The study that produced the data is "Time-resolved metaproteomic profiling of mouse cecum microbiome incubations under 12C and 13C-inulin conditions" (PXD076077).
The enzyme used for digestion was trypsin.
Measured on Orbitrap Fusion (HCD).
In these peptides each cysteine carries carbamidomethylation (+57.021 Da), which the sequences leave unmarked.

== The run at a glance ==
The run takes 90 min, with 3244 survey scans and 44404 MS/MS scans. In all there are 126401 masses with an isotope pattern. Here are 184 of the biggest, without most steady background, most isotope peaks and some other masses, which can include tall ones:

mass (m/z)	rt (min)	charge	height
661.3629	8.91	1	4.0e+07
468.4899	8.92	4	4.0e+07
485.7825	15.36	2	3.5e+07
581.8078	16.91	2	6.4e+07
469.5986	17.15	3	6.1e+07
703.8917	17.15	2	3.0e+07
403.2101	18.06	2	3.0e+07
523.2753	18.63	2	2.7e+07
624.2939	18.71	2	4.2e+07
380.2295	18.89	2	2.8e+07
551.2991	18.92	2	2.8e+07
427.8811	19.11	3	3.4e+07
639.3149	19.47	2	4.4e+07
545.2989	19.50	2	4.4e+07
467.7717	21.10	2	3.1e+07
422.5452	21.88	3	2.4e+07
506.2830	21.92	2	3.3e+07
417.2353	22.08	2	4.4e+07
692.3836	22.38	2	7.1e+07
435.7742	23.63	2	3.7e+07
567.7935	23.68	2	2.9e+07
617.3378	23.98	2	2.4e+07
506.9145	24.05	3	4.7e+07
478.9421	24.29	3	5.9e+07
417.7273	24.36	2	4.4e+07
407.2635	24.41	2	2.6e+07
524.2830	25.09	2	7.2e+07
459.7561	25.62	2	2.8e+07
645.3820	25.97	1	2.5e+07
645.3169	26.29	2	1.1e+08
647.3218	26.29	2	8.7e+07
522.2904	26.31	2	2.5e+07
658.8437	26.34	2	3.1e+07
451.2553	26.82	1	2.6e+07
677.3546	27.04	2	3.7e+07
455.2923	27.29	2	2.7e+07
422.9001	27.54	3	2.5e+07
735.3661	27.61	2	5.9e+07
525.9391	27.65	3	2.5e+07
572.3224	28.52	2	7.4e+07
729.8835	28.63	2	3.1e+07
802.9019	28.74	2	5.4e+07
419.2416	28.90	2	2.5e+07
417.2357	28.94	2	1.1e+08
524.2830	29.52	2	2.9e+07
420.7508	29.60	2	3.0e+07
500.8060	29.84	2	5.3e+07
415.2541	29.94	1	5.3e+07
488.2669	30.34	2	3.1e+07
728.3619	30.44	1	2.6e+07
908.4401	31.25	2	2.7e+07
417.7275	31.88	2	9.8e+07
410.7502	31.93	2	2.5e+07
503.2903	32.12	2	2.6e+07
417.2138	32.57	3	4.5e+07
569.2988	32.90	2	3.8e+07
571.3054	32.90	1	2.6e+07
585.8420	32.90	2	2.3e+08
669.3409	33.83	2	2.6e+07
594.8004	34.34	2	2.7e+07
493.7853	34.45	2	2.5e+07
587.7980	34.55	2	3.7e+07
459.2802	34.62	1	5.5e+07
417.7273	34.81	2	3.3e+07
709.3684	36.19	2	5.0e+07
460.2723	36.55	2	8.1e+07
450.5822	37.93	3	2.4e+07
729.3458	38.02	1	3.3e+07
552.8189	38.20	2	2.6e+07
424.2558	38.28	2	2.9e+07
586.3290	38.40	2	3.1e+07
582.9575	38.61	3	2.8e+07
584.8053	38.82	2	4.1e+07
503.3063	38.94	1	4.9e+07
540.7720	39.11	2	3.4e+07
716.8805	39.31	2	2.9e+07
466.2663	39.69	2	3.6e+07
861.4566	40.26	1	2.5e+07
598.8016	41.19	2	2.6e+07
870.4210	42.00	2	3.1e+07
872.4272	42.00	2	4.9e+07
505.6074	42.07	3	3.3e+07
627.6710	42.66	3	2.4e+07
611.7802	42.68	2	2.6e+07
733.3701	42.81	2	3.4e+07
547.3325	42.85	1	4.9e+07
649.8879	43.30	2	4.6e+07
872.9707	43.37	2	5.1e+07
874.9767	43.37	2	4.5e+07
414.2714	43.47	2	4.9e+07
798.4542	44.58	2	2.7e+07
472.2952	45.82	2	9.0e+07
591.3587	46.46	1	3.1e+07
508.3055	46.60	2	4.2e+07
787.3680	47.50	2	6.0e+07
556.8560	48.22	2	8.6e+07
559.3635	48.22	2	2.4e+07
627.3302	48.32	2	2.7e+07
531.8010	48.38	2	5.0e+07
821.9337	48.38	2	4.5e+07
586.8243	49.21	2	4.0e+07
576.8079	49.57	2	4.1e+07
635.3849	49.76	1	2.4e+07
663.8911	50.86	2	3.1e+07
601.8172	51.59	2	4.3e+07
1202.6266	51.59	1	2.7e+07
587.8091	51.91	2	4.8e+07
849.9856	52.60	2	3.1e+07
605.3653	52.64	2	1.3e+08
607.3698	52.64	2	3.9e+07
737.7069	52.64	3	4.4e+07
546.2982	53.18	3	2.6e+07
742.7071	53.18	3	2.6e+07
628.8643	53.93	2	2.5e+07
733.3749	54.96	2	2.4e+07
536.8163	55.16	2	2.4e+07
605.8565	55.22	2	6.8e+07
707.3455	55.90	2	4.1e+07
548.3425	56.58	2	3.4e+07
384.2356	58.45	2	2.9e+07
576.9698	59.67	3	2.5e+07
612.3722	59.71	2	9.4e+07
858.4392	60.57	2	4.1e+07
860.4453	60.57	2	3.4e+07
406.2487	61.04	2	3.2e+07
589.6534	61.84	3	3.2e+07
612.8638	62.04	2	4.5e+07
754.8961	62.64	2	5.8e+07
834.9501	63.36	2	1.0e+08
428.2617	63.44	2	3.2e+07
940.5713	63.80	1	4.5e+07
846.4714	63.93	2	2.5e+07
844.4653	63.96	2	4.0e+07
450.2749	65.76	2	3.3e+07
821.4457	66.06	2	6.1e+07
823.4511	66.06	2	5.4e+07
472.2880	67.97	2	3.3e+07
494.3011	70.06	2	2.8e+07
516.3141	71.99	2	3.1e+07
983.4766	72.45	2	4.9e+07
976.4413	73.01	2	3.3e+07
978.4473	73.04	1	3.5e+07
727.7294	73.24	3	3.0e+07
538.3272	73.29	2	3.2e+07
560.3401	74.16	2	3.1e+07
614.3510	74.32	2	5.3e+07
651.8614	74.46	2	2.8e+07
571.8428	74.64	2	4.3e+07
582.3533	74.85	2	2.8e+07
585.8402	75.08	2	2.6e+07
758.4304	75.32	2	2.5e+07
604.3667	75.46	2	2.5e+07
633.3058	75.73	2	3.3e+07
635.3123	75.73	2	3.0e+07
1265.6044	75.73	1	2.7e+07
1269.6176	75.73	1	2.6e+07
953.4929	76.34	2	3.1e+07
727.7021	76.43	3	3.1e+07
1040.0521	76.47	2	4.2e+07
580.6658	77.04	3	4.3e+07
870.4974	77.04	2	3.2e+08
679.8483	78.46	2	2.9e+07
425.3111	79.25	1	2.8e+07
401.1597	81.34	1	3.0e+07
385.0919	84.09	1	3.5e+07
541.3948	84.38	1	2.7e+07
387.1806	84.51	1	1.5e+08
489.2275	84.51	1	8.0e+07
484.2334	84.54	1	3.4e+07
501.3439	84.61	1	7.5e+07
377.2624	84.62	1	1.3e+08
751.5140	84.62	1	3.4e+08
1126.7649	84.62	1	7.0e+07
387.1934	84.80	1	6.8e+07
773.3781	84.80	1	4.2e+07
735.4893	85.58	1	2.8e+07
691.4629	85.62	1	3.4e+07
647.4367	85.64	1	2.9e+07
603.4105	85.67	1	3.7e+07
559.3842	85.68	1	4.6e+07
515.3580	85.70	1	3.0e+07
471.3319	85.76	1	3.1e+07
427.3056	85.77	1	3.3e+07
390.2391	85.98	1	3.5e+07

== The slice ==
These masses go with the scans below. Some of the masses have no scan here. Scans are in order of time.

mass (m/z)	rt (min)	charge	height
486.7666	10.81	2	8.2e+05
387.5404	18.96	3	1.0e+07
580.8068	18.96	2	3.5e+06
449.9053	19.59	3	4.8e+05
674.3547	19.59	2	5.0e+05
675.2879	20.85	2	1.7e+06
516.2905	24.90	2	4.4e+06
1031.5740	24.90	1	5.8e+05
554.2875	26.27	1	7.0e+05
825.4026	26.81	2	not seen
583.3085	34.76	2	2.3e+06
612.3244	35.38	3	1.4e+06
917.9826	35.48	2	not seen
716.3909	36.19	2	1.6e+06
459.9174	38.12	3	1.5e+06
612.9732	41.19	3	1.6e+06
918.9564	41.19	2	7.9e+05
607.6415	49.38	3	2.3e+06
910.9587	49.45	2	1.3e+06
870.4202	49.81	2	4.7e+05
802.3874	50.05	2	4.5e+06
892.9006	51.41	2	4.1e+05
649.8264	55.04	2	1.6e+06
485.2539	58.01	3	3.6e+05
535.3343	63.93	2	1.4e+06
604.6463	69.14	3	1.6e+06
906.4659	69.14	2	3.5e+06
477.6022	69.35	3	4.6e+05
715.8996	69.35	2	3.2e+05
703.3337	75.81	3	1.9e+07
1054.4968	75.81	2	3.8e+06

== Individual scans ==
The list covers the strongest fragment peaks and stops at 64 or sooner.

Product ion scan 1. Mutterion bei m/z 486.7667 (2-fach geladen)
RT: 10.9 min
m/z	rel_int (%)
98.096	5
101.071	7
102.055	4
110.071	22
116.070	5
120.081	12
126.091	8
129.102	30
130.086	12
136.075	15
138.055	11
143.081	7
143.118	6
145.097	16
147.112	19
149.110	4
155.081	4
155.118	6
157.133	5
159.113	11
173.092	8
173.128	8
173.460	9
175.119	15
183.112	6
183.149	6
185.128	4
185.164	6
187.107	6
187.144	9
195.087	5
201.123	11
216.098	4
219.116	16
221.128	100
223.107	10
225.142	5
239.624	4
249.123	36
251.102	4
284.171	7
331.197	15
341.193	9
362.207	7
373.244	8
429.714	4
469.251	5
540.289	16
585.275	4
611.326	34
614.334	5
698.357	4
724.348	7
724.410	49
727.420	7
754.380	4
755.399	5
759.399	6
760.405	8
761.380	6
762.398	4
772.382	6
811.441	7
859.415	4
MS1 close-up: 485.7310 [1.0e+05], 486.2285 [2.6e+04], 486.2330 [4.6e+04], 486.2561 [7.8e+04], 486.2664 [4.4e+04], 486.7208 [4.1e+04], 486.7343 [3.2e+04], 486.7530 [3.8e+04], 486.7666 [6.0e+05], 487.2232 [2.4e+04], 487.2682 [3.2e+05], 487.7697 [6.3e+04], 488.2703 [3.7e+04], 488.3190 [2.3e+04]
Top candidate: TFLAAQGHK
Certainty: almost certain
Labelled peaks: 147.11 (y1+), 284.17 (y2+), 341.19 (y3+), 469.25 (y4+), 540.29 (y5+), 611.33 (y6+), 724.41 (y7+), 249.12 (b2+), 362.21 (b3+), 129.10 (y1-H2O+), 130.09 (y1-NH3+), 614.33 (b6-H2O+), 221.13 (a2+), 143.08 (internal-AA), 157.13 (internal-LA-CO), 185.13 (internal-LA), 195.09 (internal-GH), 101.07 (Imm-Q), 110.07 (Imm-H), 120.08 (Imm-F)

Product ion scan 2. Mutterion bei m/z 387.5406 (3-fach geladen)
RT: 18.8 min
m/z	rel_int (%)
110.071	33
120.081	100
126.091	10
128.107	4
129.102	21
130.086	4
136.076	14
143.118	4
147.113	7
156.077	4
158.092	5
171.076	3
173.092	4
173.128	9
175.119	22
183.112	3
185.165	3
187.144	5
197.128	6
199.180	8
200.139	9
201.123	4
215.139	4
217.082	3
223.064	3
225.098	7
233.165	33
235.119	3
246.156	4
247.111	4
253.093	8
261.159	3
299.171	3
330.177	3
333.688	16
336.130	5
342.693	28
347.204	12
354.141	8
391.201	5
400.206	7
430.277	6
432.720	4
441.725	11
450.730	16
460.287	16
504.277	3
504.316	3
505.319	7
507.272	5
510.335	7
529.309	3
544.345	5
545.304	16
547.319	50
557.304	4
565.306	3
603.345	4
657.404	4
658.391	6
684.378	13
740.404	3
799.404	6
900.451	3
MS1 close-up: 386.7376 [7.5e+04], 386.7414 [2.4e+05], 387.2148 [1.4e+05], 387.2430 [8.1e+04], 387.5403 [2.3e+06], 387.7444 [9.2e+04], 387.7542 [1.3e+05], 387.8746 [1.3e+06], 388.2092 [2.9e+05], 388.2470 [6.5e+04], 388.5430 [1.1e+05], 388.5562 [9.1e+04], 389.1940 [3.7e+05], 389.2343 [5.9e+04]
Top candidate: FITDHSITAR
Certainty: almost certain
Labelled peaks: 175.12 (y1+), 246.16 (y2+), 347.20 (y3+), 460.29 (y4+), 547.32 (y5+), 684.38 (y6+), 342.69 (y6++), 799.40 (y7+), 400.21 (y7++), 900.45 (y8+), 450.73 (y8++), 507.27 (y9++), 261.16 (b2+), 158.09 (y1-NH3+), 330.18 (y3-NH3+), 529.31 (y5-H2O+), 333.69 (y6-H2O++), 391.20 (y7-H2O++), 441.73 (y8-H2O++), 233.17 (a2+), 173.09 (internal-TA), 173.13 (internal-SI-CO), 183.11 (internal-SI-H2O), 187.14 (internal-IT-CO), 197.13 (internal-IT-H2O), 201.12 (internal-SI), 215.14 (internal-IT), 217.08 (internal-TD), 225.10 (internal-HS), 253.09 (internal-DH), 336.13 (internal-TDH-H2O), 354.14 (internal-TDH), 110.07 (Imm-H), 120.08 (Imm-F)

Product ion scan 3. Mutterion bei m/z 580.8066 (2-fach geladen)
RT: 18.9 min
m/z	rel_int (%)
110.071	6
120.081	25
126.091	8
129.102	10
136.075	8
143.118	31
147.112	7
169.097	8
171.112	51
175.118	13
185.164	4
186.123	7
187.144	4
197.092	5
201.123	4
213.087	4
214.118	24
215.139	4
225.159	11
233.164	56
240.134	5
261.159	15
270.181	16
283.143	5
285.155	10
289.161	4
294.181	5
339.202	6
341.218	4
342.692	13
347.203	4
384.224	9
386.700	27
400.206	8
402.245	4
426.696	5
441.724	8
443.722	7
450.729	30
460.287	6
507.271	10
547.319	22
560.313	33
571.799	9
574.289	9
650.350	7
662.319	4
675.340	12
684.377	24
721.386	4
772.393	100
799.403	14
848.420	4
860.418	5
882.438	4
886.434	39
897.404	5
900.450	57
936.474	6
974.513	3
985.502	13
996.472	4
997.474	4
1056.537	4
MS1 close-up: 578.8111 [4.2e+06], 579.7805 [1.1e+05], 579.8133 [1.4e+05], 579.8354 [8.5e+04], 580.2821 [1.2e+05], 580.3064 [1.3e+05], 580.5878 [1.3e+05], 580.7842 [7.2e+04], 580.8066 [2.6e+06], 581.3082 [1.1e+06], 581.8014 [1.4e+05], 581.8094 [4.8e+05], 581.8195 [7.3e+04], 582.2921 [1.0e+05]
Same neutral mass as scan 2, in a different charge state and at about the same time. The peaks in common include scan 2's y5+, y6+, y6++, y7+, y7++, y8+, y8++ and y9++.
Top candidate: FITDHSITAR
Certainty: almost certain
Labelled peaks: 175.12 (y1+), 347.20 (y3+), 460.29 (y4+), 547.32 (y5+), 684.38 (y6+), 342.69 (y6++), 799.40 (y7+), 400.21 (y7++), 900.45 (y8+), 450.73 (y8++), 507.27 (y9++), 261.16 (b2+), 882.44 (y8-H2O+), 441.72 (y8-H2O++), 233.16 (a2+), 571.80 (precursor-H2O++), 110.07 (Imm-H), 120.08 (Imm-F)

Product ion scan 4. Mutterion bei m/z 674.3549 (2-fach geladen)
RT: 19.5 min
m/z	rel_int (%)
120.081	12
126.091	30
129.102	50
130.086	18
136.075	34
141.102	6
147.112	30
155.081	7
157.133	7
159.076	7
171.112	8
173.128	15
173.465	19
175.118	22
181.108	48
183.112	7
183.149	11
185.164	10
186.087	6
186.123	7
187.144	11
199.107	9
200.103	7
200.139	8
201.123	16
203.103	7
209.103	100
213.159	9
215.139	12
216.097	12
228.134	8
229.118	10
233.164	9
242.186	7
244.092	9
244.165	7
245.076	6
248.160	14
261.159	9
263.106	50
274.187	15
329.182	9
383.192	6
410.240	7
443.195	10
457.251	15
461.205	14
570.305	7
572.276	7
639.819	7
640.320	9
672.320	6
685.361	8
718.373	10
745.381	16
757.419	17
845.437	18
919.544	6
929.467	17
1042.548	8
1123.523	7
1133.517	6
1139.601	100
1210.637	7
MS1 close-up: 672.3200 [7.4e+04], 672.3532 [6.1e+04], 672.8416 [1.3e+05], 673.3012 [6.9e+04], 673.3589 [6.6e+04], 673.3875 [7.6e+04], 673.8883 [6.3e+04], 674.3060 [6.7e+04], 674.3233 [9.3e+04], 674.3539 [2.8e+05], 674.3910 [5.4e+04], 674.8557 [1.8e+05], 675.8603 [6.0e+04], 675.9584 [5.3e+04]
Top candidate: HAPLGDASPVEVR
Certainty: almost certain
Labelled peaks: 175.12 (y1+), 274.19 (y2+), 757.42 (y7+), 929.47 (y9+), 1042.55 (y10+), 1139.60 (y11+), 570.31 (y11++), 1210.64 (y12+), 209.10 (b2+), 181.11 (a2+), 244.09 (internal-GDA), 383.19 (internal-PLGD)

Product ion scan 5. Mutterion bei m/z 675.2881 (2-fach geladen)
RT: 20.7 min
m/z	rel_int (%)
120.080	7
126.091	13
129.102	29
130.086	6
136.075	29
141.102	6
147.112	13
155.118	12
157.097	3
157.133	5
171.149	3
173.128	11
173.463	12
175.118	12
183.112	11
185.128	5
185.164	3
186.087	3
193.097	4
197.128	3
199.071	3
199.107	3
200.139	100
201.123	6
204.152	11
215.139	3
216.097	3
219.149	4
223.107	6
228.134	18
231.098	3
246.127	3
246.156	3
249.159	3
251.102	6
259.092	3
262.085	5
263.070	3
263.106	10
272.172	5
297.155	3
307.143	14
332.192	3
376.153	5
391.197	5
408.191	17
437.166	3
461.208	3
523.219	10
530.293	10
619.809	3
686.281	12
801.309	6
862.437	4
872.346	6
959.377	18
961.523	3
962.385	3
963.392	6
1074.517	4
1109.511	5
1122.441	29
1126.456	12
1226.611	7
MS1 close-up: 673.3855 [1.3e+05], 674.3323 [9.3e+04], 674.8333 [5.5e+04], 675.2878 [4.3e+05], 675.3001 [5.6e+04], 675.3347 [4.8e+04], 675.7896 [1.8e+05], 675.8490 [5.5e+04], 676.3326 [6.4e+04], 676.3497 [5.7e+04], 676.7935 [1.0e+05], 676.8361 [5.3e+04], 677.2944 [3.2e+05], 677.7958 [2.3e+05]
Top candidate: NIYSADYDTCK
Certainty: almost certain
Labelled peaks: 147.11 (y1+), 307.14 (y2+), 408.19 (y3+), 523.22 (y4+), 686.28 (y5+), 801.31 (y6+), 872.35 (y7+), 959.38 (y8+), 1122.44 (y9+), 228.13 (b2+), 391.20 (b3+), 129.10 (y1-H2O+), 130.09 (y1-NH3+), 461.21 (b4-NH3+), 200.14 (a2+), 223.11 (internal-YS-CO), 251.10 (internal-YS), 262.09 (internal-TC), 437.17 (internal-YSAD), 136.08 (Imm-Y)

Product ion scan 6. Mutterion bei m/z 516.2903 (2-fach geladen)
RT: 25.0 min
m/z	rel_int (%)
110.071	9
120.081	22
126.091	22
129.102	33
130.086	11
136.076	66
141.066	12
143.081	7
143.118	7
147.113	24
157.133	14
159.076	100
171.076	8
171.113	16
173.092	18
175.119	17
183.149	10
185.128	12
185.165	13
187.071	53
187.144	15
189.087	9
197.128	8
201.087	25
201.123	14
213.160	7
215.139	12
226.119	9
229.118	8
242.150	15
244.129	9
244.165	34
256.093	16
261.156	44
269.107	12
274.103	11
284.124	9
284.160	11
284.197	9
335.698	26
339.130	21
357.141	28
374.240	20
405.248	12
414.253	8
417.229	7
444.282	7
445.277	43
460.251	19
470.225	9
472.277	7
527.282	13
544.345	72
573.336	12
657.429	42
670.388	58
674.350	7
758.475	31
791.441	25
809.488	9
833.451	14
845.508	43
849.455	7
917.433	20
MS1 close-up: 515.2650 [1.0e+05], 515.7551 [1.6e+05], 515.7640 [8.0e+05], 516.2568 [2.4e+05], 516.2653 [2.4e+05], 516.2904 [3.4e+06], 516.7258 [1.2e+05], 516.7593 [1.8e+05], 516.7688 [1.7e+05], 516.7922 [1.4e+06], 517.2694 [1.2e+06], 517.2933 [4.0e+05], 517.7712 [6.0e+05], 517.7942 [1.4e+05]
Top candidate: DASTIVAINK
Certainty: almost certain
Labelled peaks: 147.11 (y1+), 261.16 (y2+), 374.24 (y3+), 445.28 (y4+), 544.35 (y5+), 657.43 (y6+), 758.48 (y7+), 845.51 (y8+), 187.07 (b2+), 274.10 (b3+), 129.10 (y1-H2O+), 130.09 (y1-NH3+), 244.13 (y2-NH3+), 414.25 (y8-H2O++), 256.09 (b3-H2O+), 357.14 (b4-H2O+), 470.23 (b5-H2O+), 159.08 (a2+), 143.12 (internal-VA-CO), 157.13 (internal-AI-CO), 171.08 (internal-ST-H2O), 171.11 (internal-VA), 185.13 (internal-AI), 185.17 (internal-IV-CO), 187.14 (internal-TI-CO), 189.09 (internal-ST), 197.13 (internal-TI-H2O), 213.16 (internal-IV), 215.14 (internal-TI), 284.20 (internal-IVA)

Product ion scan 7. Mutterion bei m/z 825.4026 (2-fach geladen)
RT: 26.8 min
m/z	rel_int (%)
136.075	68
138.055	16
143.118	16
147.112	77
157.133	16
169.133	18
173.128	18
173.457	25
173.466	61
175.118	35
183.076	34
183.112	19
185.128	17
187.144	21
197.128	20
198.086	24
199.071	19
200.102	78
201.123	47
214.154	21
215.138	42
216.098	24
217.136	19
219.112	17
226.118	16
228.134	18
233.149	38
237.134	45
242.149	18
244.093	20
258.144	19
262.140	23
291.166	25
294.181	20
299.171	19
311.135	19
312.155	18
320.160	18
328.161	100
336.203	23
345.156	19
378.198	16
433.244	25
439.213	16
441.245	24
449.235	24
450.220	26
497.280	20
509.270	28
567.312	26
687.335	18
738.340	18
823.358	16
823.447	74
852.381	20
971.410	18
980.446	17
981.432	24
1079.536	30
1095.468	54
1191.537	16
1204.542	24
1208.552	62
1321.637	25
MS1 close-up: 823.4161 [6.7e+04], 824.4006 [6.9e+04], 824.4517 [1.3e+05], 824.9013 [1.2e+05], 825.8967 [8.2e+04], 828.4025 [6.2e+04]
Top candidate: MLGHESQGMLLSSEK isolated at M+3
Certainty: about even
Labelled peaks: 147.11 (y1+), 450.22 (y4+), 1079.54 (y10+), 439.21 (b4+), 971.41 (b9+), 258.14 (y2-H2O+), 217.14 (a2+)

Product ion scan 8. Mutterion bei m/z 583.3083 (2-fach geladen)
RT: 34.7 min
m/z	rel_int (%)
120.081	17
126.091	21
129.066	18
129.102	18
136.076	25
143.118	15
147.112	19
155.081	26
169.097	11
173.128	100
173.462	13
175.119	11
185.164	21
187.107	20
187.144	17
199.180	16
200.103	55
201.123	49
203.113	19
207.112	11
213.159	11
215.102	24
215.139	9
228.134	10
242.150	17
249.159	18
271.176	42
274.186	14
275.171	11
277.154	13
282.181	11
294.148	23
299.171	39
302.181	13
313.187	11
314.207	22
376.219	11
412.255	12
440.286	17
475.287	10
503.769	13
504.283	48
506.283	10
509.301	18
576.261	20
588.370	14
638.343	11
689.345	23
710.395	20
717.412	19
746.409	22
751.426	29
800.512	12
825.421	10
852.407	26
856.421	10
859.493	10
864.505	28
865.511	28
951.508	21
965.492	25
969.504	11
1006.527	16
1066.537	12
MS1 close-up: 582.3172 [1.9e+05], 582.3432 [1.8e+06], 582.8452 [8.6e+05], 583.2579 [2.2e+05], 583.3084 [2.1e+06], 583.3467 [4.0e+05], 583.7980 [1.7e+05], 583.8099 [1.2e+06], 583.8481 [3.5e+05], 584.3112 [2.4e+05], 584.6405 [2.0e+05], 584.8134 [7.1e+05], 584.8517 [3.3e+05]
Top candidate: SILYIADDQK
Certainty: almost certain
Labelled peaks: 147.11 (y1+), 275.17 (y2+), 576.26 (y5+), 689.35 (y6+), 852.41 (y7+), 965.49 (y8+), 201.12 (b2+), 314.21 (b3+), 129.10 (y1-H2O+), 173.13 (a2+), 136.08 (Imm-Y)

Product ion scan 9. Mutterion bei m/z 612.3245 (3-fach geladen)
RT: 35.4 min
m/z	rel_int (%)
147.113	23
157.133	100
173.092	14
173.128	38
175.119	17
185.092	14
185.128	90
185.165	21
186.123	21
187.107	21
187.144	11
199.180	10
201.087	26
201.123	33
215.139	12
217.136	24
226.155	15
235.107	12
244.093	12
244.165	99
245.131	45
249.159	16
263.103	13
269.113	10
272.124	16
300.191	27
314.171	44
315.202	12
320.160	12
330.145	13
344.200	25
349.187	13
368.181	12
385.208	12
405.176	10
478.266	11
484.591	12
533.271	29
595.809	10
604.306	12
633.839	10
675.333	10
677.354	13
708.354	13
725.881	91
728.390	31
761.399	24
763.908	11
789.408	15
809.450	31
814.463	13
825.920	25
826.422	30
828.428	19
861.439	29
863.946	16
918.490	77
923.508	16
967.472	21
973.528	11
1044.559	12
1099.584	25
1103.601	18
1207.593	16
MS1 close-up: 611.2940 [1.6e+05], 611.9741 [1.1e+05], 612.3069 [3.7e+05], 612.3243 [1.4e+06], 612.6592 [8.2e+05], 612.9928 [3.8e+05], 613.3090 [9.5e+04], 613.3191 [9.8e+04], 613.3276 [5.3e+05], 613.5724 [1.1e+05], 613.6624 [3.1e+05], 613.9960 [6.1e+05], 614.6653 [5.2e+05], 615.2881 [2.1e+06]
Top candidate: LAEAPSYGKPITEYAPK
Certainty: almost certain
Labelled peaks: 147.11 (y1+), 244.17 (y2+), 315.20 (y3+), 478.27 (y4+), 708.35 (y6+), 918.49 (y8+), 1103.60 (y10+), 633.84 (y11++), 677.35 (y12++), 725.88 (y13++), 761.40 (y14++), 825.92 (y15++), 861.44 (y16++), 185.13 (b2+), 314.17 (b3+), 385.21 (b4+), 226.16 (y2-H2O+), 157.13 (a2+), 173.09 (internal-AE-CO), 185.09 (internal-PS), 186.12 (internal-GK), 187.14 (internal-IT-CO), 201.09 (internal-AE), 215.14 (internal-IT), 235.11 (internal-YA), 272.12 (internal-AEA), 349.19 (internal-YGK), 405.18 (internal-PSYG), 533.27 (internal-PSYGK), 675.33 (internal-PITEYA), 826.42 (y15++ iso1)

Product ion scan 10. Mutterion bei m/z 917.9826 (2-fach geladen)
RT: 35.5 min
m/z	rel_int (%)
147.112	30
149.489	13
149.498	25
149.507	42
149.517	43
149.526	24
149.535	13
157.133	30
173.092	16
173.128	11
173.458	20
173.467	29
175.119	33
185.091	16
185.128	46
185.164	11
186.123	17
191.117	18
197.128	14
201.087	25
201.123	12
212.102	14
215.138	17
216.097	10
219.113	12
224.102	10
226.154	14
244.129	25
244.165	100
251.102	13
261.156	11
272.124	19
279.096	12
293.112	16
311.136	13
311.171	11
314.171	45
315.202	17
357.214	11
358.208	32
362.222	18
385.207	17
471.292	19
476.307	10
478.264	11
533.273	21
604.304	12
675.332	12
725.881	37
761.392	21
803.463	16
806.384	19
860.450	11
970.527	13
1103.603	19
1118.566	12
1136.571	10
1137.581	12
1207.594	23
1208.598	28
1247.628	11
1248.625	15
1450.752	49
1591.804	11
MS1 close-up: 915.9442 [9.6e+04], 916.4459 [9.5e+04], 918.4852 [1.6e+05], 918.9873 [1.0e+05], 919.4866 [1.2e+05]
Same neutral mass as scan 9, in a different charge state and at about the same time. Shared peaks include that scan's b4+, y1+, y2+, y3+, y4+, y10+, y13++ and y14++.
Top candidate: LAEAPSYGKPITEYAPK
Certainty: almost certain
Labelled peaks: 147.11 (y1+), 244.17 (y2+), 315.20 (y3+), 478.26 (y4+), 1103.60 (y10+), 1450.75 (y13+), 725.88 (y13++), 761.39 (y14++), 185.13 (b2+), 314.17 (b3+), 385.21 (b4+), 1591.80 (b15+), 226.15 (y2-H2O+), 157.13 (a2+), 357.21 (a4+), 272.12 (internal-AEA), 533.27 (internal-PSYGK), 675.33 (internal-PITEYA)

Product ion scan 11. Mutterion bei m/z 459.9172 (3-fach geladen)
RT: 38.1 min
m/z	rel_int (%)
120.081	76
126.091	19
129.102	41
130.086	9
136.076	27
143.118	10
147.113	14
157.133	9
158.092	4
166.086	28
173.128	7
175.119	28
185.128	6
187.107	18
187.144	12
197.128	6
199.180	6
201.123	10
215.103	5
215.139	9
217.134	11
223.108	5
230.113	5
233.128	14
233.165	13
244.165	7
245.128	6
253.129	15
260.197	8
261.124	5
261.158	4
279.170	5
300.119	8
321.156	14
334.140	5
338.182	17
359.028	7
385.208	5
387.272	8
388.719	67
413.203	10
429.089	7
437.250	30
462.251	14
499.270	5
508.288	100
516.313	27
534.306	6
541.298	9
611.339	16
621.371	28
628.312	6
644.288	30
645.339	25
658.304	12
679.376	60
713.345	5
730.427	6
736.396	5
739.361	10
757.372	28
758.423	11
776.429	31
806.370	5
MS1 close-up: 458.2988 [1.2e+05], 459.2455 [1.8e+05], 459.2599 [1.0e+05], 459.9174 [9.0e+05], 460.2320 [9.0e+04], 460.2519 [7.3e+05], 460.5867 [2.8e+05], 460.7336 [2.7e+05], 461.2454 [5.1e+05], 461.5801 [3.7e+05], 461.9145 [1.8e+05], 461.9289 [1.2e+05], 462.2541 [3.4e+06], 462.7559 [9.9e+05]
Top candidate: DTKPSDIIAVYR
Certainty: almost certain
Labelled peaks: 175.12 (y1+), 338.18 (y2+), 437.25 (y3+), 508.29 (y4+), 621.37 (y5+), 644.29 (b6+), 757.37 (b7+), 158.09 (y1-NH3+), 321.16 (y2-NH3+), 739.36 (b7-H2O+), 300.12 (internal-PSD), 413.20 (internal-PSDI), 136.08 (Imm-Y)

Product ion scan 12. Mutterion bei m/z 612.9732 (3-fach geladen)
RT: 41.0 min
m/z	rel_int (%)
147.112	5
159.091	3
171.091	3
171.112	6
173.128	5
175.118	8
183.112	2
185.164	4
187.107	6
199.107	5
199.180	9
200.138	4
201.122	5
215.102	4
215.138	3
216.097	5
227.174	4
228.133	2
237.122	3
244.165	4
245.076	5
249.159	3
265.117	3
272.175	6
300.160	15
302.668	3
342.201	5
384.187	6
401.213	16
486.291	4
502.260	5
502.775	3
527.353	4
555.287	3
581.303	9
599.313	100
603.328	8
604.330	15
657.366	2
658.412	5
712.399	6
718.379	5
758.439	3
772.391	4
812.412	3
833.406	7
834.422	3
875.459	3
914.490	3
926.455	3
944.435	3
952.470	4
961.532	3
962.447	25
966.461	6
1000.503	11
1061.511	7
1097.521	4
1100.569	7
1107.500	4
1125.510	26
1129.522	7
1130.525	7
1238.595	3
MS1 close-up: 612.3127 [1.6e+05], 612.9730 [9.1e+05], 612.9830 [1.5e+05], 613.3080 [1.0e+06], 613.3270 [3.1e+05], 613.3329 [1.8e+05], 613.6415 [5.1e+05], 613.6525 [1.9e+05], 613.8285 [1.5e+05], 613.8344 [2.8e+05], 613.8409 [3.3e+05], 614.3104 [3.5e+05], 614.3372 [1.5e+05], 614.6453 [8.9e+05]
Top candidate: KLM[Oxidation]ETVDEYIPTPER
Certainty: almost certain
Labelled peaks: 175.12 (y1+), 401.21 (y3+), 502.26 (y4+), 599.31 (y5+), 300.16 (y5++), 712.40 (y6+), 875.46 (y7+), 718.38 (b6+), 833.41 (b7+), 962.45 (b8+), 1125.51 (b9+), 1238.60 (b10+), 384.19 (y3-NH3+), 581.30 (y5-H2O+), 944.44 (b8-H2O+), 1061.51 (b9-CH4SO+), 1107.50 (b9-H2O+), 1097.52 (a9+), 171.11 (internal-PT-CO), 173.13 (internal-TV-CO), 183.11 (internal-TV-H2O), 187.11 (internal-VD-CO), 199.11 (internal-PT), 201.12 (internal-TV), 215.10 (internal-VD), 245.08 (internal-DE)

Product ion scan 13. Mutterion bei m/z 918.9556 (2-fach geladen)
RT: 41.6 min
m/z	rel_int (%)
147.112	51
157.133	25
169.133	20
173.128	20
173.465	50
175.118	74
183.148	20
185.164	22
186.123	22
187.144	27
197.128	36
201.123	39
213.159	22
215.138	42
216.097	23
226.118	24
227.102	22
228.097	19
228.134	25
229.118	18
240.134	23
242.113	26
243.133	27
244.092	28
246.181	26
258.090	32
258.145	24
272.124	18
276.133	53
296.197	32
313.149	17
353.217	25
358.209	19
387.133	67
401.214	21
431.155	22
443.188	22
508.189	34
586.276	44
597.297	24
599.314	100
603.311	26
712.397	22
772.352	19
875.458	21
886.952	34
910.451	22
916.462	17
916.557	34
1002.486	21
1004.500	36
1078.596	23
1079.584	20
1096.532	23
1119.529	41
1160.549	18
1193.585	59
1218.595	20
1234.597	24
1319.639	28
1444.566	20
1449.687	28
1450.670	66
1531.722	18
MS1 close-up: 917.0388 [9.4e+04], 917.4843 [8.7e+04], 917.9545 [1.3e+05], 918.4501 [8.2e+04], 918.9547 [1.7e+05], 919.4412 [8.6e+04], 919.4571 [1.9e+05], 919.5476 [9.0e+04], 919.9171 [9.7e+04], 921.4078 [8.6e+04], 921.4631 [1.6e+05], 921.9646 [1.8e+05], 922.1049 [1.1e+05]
The same neutral mass as scan 12, in a different charge state. Recurring here: that scan's y1+, y3+, y5+, y6+ and y7+.
Top candidate: KLM[Oxidation]ETVDEYIPTPER
Certainty: almost certain
Labelled peaks: 175.12 (y1+), 401.21 (y3+), 599.31 (y5+), 712.40 (y6+), 875.46 (y7+), 1004.50 (y8+), 1119.53 (y9+), 1218.60 (y10+), 1319.64 (y11+), 1531.72 (y13-CH4SO+), 886.95 (precursor-CH4SO++)

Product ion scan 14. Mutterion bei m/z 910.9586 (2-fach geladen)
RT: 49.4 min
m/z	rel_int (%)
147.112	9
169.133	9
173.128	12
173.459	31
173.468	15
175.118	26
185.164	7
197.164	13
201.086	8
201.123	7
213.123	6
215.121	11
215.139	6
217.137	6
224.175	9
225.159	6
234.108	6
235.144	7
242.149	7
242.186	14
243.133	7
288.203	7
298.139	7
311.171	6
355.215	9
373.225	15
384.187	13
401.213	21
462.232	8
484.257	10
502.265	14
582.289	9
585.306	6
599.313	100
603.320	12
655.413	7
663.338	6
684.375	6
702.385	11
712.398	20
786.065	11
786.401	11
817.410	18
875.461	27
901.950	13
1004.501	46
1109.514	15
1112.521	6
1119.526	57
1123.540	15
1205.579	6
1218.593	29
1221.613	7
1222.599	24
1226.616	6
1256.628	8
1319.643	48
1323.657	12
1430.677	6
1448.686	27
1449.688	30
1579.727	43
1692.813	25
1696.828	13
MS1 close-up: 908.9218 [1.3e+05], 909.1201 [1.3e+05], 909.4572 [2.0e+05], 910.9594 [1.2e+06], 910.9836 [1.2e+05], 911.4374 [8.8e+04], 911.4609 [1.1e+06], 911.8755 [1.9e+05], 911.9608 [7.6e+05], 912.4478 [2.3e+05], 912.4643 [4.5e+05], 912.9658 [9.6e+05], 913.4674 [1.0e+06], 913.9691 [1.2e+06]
Relative to scan 13, the neutral mass is about 15.99 Da lighter. The peaks in common include scan 13's y1+, y3+, y5+, y6+, y7+, y8+, y9+ and y10+.
Top candidate: KLMETVDEYIPTPER
Certainty: almost certain
Labelled peaks: 175.12 (y1+), 401.21 (y3+), 599.31 (y5+), 712.40 (y6+), 875.46 (y7+), 1004.50 (y8+), 1119.53 (y9+), 1218.59 (y10+), 1448.69 (y12+), 1579.73 (y13+), 1692.81 (y14+), 242.19 (b2+), 373.23 (b3+), 502.27 (b4+), 603.32 (b5+), 702.39 (b6+), 817.41 (b7+), 1109.51 (b9+), 1222.60 (b10+), 1319.64 (b11+), 384.19 (y3-NH3+), 582.29 (y5-NH3+), 1430.68 (y12-H2O+), 224.18 (b2-H2O+), 225.16 (b2-NH3+), 355.22 (b3-H2O+), 484.26 (b4-H2O+), 585.31 (b5-H2O+), 684.38 (b6-H2O+), 1205.58 (b10-NH3+), 901.95 (precursor-H2O++), 173.13 (internal-TV-CO), 201.12 (internal-TV), 1449.69 (y12+ iso1)

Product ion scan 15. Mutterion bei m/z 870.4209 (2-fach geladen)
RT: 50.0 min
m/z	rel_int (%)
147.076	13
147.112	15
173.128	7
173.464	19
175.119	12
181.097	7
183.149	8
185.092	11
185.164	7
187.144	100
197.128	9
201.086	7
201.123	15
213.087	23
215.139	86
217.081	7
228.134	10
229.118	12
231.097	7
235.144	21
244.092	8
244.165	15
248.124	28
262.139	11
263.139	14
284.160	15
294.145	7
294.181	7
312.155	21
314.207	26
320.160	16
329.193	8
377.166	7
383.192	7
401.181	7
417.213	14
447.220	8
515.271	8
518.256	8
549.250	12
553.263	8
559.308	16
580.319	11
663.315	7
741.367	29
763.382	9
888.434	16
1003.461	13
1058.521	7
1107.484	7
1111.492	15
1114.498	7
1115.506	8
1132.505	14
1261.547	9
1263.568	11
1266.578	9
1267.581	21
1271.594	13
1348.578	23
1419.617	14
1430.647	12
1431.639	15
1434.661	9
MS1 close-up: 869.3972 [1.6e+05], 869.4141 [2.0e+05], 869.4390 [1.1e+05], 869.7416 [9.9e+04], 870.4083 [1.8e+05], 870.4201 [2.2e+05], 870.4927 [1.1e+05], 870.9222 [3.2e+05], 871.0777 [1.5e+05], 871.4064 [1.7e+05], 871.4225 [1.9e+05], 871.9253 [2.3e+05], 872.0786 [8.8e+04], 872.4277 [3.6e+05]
Top candidate: TIVYGVNDDTLTADDK
Certainty: almost certain
Labelled peaks: 147.11 (y1+), 262.14 (y2+), 377.17 (y3+), 549.25 (y5+), 763.38 (y7+), 1107.48 (y10+), 1263.57 (y12+), 215.14 (b2+), 314.21 (b3+), 197.13 (b2-H2O+), 187.14 (a2+), 320.16 (internal-VYG)

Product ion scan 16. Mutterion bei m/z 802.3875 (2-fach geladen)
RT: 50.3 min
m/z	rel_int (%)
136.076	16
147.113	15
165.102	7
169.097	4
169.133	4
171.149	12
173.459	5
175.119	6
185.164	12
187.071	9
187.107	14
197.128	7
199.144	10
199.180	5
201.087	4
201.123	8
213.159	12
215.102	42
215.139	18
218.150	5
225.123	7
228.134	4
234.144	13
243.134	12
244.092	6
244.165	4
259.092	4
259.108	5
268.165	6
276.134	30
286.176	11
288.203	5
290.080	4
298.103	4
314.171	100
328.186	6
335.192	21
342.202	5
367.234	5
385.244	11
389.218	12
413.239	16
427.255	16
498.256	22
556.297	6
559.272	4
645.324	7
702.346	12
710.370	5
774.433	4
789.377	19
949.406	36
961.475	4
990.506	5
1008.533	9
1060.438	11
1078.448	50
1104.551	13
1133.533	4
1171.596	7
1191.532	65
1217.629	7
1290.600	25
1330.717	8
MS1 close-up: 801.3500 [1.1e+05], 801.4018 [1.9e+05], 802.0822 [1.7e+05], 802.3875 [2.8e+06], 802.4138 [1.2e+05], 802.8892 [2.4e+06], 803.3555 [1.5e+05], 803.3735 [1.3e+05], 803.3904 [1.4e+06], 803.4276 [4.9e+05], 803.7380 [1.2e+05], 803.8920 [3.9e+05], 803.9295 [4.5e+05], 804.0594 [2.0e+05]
Top candidate: VDVVLECSGFYTSK
Certainty: almost certain
Labelled peaks: 147.11 (y1+), 234.14 (y2+), 335.19 (y3+), 498.26 (y4+), 645.32 (y5+), 702.35 (y6+), 789.38 (y7+), 949.41 (y8+), 1078.45 (y9+), 1191.53 (y10+), 1290.60 (y11+), 215.10 (b2+), 314.17 (b3+), 413.24 (b4+), 1060.44 (y9-H2O+), 187.11 (a2+), 286.18 (a3+), 385.24 (a4+), 171.15 (internal-VV-CO), 185.16 (internal-VL-CO), 199.14 (internal-VV), 213.16 (internal-VL), 215.14 (internal-LE-CO), 225.12 (internal-LE-H2O), 243.13 (internal-LE), 290.08 (internal-EC), 342.20 (internal-VLE), 427.26 (internal-DVVL), 136.08 (Imm-Y)

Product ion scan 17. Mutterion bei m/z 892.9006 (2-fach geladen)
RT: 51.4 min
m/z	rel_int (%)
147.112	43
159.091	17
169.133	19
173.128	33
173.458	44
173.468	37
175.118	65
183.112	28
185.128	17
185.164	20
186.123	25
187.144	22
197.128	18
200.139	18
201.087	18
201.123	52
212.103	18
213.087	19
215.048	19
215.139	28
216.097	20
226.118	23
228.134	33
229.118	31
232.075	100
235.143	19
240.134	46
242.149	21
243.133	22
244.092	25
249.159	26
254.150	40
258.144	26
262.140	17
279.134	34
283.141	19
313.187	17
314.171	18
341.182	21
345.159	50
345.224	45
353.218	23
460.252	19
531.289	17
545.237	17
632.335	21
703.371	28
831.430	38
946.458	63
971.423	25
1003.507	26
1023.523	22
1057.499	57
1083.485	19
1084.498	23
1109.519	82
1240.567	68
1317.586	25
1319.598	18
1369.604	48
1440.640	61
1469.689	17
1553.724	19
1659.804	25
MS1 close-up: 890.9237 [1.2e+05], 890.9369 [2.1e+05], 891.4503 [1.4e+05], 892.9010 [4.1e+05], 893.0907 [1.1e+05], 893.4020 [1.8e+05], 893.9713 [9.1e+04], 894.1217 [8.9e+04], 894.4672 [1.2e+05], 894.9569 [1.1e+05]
Top candidate: ACIAEMYDQATADAVR
Certainty: almost certain
Labelled peaks: 175.12 (y1+), 345.22 (y3+), 460.25 (y4+), 531.29 (y5+), 632.34 (y6+), 703.37 (y7+), 831.43 (y8+), 946.46 (y9+), 1109.52 (y10+), 1240.57 (y11+), 1369.60 (y12+), 1440.64 (y13+), 1553.72 (y14+), 232.08 (b2+), 345.16 (b3+), 545.24 (b5+), 314.17 (internal-IAE)

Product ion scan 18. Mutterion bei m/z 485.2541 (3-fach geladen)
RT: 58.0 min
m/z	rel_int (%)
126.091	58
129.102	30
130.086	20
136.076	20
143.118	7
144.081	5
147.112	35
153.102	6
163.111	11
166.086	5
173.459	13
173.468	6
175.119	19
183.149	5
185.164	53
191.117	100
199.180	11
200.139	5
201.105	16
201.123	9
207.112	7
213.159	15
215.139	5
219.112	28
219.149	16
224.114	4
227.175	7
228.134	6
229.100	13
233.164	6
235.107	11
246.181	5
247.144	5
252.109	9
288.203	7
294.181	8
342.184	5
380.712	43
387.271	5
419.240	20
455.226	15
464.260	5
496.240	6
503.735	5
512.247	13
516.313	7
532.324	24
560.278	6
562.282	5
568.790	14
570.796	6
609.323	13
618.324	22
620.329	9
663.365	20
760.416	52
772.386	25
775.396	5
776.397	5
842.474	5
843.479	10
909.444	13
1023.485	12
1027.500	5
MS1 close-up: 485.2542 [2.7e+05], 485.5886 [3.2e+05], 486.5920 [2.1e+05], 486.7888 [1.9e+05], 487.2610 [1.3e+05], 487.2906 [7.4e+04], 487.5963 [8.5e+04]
Top candidate: AFVLNHYLDSFK
Certainty: almost certain
Labelled peaks: 147.11 (y1+), 294.18 (y2+), 496.24 (y4+), 609.32 (y5+), 772.39 (y6+), 909.44 (y7+), 455.23 (y7++), 1023.49 (y8+), 512.25 (y8++), 568.79 (y9++), 618.32 (y10++), 219.11 (b2+), 129.10 (y1-H2O+), 130.09 (y1-NH3+), 503.74 (y8-NH3++), 560.28 (y9-NH3++), 191.12 (a2+), 464.26 (internal-VLNH), 136.08 (Imm-Y)

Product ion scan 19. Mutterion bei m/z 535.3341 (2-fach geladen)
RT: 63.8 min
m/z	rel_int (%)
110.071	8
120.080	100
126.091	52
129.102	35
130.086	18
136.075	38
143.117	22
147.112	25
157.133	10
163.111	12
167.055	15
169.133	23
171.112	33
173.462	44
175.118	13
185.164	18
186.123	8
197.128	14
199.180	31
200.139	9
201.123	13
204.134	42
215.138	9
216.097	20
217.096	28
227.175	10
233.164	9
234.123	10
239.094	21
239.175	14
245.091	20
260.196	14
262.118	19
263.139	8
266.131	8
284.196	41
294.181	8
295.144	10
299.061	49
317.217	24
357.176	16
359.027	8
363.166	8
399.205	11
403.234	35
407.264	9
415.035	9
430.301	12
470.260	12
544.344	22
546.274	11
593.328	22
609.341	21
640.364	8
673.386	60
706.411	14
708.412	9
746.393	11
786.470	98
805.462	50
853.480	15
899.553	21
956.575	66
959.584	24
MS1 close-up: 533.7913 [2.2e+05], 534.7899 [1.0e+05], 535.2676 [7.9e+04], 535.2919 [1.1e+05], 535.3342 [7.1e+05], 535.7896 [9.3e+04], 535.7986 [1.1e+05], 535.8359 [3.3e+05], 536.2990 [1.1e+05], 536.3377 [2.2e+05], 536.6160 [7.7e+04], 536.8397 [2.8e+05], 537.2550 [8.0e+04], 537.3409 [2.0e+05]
Top candidate: IAVELNILGK
Certainty: highly likely
Runners-up: IAVLENILGK (less likely)
The peaks leave doubt about the order of one residue pair.
Labelled peaks, taking the likeliest candidate: 147.11 (y1+), 204.13 (y2+), 317.22 (y3+), 430.30 (y4+), 544.34 (y5+), 786.47 (y7+), 956.58 (y9+), 284.20 (b3+), 640.36 (b6+), 129.10 (y1-H2O+), 130.09 (y1-NH3+), 186.12 (y2-H2O+), 157.13 (a2+), 357.18 (internal-ELN), 470.26 (internal-ELNI)
Likely interfering peptide: FNPVMAFIK, charge 2, m/z 533.79; its peaks: 260.20 (y2+), 262.12 (b2+), 407.26 (y3+), 609.34 (y5+), 708.41 (y6+), 805.46 (y7+)

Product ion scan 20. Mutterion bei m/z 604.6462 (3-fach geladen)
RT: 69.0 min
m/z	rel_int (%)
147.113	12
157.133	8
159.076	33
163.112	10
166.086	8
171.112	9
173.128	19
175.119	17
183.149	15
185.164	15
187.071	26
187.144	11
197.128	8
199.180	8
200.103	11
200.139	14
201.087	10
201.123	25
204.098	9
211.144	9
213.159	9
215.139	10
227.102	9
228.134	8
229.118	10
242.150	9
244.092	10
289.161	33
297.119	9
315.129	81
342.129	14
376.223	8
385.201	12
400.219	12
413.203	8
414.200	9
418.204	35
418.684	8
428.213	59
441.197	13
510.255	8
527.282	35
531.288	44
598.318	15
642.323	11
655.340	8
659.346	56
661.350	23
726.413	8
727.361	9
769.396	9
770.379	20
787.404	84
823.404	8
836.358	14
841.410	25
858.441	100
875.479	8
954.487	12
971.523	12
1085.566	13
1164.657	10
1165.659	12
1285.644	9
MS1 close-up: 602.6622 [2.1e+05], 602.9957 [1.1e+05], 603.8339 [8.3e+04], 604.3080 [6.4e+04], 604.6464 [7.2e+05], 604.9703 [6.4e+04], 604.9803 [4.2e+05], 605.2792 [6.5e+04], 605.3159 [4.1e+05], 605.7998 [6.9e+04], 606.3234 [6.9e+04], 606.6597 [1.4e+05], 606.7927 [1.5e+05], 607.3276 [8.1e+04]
Top candidate: DAQLVAENIAQQLENR
Certainty: almost certain
Labelled peaks: 175.12 (y1+), 289.16 (y2+), 418.20 (y3+), 531.29 (y4+), 659.35 (y5+), 787.40 (y6+), 858.44 (y7+), 971.52 (y8+), 1085.57 (y9+), 1285.64 (y11+), 187.07 (b2+), 315.13 (b3+), 428.21 (b4+), 527.28 (b5+), 598.32 (b6+), 727.36 (b7+), 841.41 (b8+), 954.49 (b9+), 642.32 (y5-NH3+), 769.40 (y6-H2O+), 770.38 (y6-NH3+), 385.20 (y6-H2O++), 297.12 (b3-H2O+), 510.26 (b5-NH3+), 159.08 (a2+), 400.22 (a4+), 171.11 (internal-VA), 185.16 (internal-LV-CO), 200.10 (internal-AQ), 200.14 (internal-NI-CO), 201.09 (internal-AE), 213.16 (internal-LV), 228.13 (internal-NI), 242.15 (internal-QL), 244.09 (internal-EN), 414.20 (internal-VAEN)

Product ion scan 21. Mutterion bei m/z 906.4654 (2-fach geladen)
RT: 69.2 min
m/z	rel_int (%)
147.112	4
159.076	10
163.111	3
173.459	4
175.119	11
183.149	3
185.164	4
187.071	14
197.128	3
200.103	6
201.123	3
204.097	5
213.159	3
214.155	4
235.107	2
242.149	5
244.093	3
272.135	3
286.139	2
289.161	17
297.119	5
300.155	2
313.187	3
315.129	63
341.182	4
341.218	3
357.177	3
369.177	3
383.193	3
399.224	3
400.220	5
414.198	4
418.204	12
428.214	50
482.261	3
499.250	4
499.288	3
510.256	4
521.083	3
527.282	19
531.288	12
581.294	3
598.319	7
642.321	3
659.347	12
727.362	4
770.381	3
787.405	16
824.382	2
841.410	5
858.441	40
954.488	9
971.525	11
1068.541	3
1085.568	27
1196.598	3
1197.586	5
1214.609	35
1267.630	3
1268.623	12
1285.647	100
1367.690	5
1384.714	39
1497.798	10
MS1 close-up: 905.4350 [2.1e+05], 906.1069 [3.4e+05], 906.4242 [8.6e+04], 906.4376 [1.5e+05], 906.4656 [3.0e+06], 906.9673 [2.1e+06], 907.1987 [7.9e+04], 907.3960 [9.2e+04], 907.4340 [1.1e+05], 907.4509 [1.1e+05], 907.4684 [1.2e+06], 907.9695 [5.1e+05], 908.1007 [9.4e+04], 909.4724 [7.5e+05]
The same neutral mass as scan 20, at another charge and at about the same time. The peaks in common include scan 20's y3+, y4+, y5+, y6+, y7+, y8+, y9+ and y11+.
Top candidate: DAQLVAENIAQQLENR
Certainty: almost certain
Labelled peaks: 175.12 (y1+), 289.16 (y2+), 418.20 (y3+), 531.29 (y4+), 659.35 (y5+), 787.41 (y6+), 858.44 (y7+), 971.53 (y8+), 1085.57 (y9+), 1214.61 (y10+), 1285.65 (y11+), 1384.71 (y12+), 1497.80 (y13+), 187.07 (b2+), 315.13 (b3+), 428.21 (b4+), 527.28 (b5+), 598.32 (b6+), 727.36 (b7+), 841.41 (b8+), 954.49 (b9+), 272.14 (y2-NH3+), 642.32 (y5-NH3+), 770.38 (y6-NH3+), 1068.54 (y9-NH3+), 1196.60 (y10-H2O+), 1197.59 (y10-NH3+), 1267.63 (y11-H2O+), 1268.62 (y11-NH3+), 1367.69 (y12-NH3+), 297.12 (b3-H2O+), 510.26 (b5-NH3+), 581.29 (b6-NH3+), 824.38 (b8-NH3+), 159.08 (a2+), 400.22 (a4+), 499.29 (a5+), 185.16 (internal-LV-CO), 200.10 (internal-AQ), 213.16 (internal-LV), 214.16 (internal-QL-CO), 242.15 (internal-QL), 244.09 (internal-EN), 300.16 (internal-VAE), 313.19 (internal-AQL), 341.22 (internal-QLV), 357.18 (internal-ENI), 414.20 (internal-VAEN), 499.25 (internal-QQLE)

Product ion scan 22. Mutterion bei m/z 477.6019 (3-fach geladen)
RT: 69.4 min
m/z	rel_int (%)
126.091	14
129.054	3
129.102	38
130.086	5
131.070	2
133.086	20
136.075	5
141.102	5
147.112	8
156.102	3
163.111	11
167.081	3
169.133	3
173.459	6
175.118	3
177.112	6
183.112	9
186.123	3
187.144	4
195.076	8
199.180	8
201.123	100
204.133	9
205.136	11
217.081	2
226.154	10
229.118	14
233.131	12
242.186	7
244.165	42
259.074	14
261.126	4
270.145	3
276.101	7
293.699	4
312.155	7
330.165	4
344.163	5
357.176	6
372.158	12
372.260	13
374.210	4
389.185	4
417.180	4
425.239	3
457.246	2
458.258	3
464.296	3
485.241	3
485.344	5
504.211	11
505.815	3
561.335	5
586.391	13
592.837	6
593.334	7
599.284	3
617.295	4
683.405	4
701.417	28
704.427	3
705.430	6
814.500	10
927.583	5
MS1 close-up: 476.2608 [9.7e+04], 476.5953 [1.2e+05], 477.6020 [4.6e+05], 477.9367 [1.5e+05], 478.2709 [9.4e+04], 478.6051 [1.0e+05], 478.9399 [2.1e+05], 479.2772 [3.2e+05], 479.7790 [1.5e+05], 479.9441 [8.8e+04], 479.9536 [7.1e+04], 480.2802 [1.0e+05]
Top candidate: DLQM[Oxidation]LIDTLKPK
Certainty: almost certain
Labelled peaks: 147.11 (y1+), 244.17 (y2+), 372.26 (y3+), 485.34 (y4+), 586.39 (y5+), 293.70 (y5++), 701.42 (y6+), 814.50 (y7+), 927.58 (y8+), 464.30 (y8++), 229.12 (b2+), 357.18 (b3+), 504.21 (b4+), 617.30 (b5+), 129.10 (y1-H2O+), 130.09 (y1-NH3+), 226.15 (y2-H2O+), 683.41 (y6-H2O+), 592.84 (y10-H2O++), 593.33 (y10-NH3++), 599.28 (b5-H2O+), 201.12 (a2+), 217.08 (internal-DT), 233.13 (internal-M[Oxidation]L-CO), 242.19 (internal-LK), 261.13 (internal-M[Oxidation]L), 276.10 (internal-QM[Oxidation]), 312.16 (internal-IDT-H2O), 330.17 (internal-IDT), 374.21 (internal-M[Oxidation]LI), 389.19 (internal-LQM[Oxidation]), 458.26 (internal-DTLK)

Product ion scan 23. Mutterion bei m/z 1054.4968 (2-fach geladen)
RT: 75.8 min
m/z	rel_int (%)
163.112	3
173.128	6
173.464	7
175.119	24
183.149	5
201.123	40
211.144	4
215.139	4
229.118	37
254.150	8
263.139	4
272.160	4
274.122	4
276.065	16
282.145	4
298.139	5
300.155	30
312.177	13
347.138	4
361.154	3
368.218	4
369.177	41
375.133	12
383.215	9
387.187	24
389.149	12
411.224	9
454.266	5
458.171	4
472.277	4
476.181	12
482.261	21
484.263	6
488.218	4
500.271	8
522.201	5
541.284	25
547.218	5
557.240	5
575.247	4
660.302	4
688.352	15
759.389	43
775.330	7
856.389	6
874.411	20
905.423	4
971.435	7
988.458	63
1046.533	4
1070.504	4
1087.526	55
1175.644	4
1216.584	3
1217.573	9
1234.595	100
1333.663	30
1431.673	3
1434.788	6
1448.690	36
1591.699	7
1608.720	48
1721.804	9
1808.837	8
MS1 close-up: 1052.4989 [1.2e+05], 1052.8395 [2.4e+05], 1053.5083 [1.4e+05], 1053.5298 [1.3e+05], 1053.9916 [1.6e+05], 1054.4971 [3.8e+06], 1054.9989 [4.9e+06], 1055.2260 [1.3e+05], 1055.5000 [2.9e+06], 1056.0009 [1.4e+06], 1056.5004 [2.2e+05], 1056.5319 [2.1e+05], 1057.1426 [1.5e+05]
Top candidate: DLASLCDVFVNDAFGTAHR
Certainty: almost certain
Labelled peaks: 175.12 (y1+), 312.18 (y2+), 383.22 (y3+), 484.26 (y4+), 541.28 (y5+), 688.35 (y6+), 759.39 (y7+), 988.46 (y9+), 1087.53 (y10+), 1333.66 (y12+), 1448.69 (y13+), 1608.72 (y14+), 1721.80 (y15+), 1808.84 (y16+), 229.12 (b2+), 300.16 (b3+), 387.19 (b4+), 500.27 (b5+), 660.30 (b6+), 775.33 (b7+), 971.44 (y9-NH3+), 1070.50 (y10-NH3+), 1431.67 (y13-NH3+), 1591.70 (y14-NH3+), 282.15 (b3-H2O+), 369.18 (b4-H2O+), 482.26 (b5-H2O+), 856.39 (b8-H2O+), 201.12 (a2+), 272.16 (a3+), 472.28 (a5+), 274.12 (internal-LC), 276.07 (internal-CD), 361.15 (internal-SLC), 375.13 (internal-CDV), 389.15 (internal-LCD), 476.18 (internal-SLCD), 488.22 (internal-LCDV), 522.20 (internal-CDVF)

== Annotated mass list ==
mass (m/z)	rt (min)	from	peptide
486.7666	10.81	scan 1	TFLAAQGHK
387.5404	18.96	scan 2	FITDHSITAR
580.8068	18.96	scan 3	FITDHSITAR
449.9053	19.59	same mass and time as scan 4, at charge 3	HAPLGDASPVEVR
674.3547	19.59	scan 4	HAPLGDASPVEVR
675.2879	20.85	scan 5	NIYSADYDTCK
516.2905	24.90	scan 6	DASTIVAINK
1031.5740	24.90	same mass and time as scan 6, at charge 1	DASTIVAINK
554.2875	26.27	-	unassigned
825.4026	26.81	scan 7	MLGHESQGMLLSSEK isolated at M+3 (uncertain)
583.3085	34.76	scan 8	SILYIADDQK
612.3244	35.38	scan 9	LAEAPSYGKPITEYAPK
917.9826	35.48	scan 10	LAEAPSYGKPITEYAPK
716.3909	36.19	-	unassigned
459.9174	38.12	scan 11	DTKPSDIIAVYR
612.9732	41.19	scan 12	KLM[Oxidation]ETVDEYIPTPER
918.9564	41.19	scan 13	KLM[Oxidation]ETVDEYIPTPER
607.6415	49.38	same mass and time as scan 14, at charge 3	KLMETVDEYIPTPER
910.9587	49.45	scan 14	KLMETVDEYIPTPER
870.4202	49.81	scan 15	TIVYGVNDDTLTADDK
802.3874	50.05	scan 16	VDVVLECSGFYTSK
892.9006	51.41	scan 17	ACIAEMYDQATADAVR
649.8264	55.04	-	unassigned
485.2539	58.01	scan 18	AFVLNHYLDSFK
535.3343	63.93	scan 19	IAVELNILGK
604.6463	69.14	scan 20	DAQLVAENIAQQLENR
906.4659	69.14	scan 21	DAQLVAENIAQQLENR
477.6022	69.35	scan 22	DLQM[Oxidation]LIDTLKPK
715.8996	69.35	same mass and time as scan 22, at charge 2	DLQM[Oxidation]LIDTLKPK
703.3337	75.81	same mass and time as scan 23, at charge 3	DLASLCDVFVNDAFGTAHR
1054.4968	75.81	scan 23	DLASLCDVFVNDAFGTAHR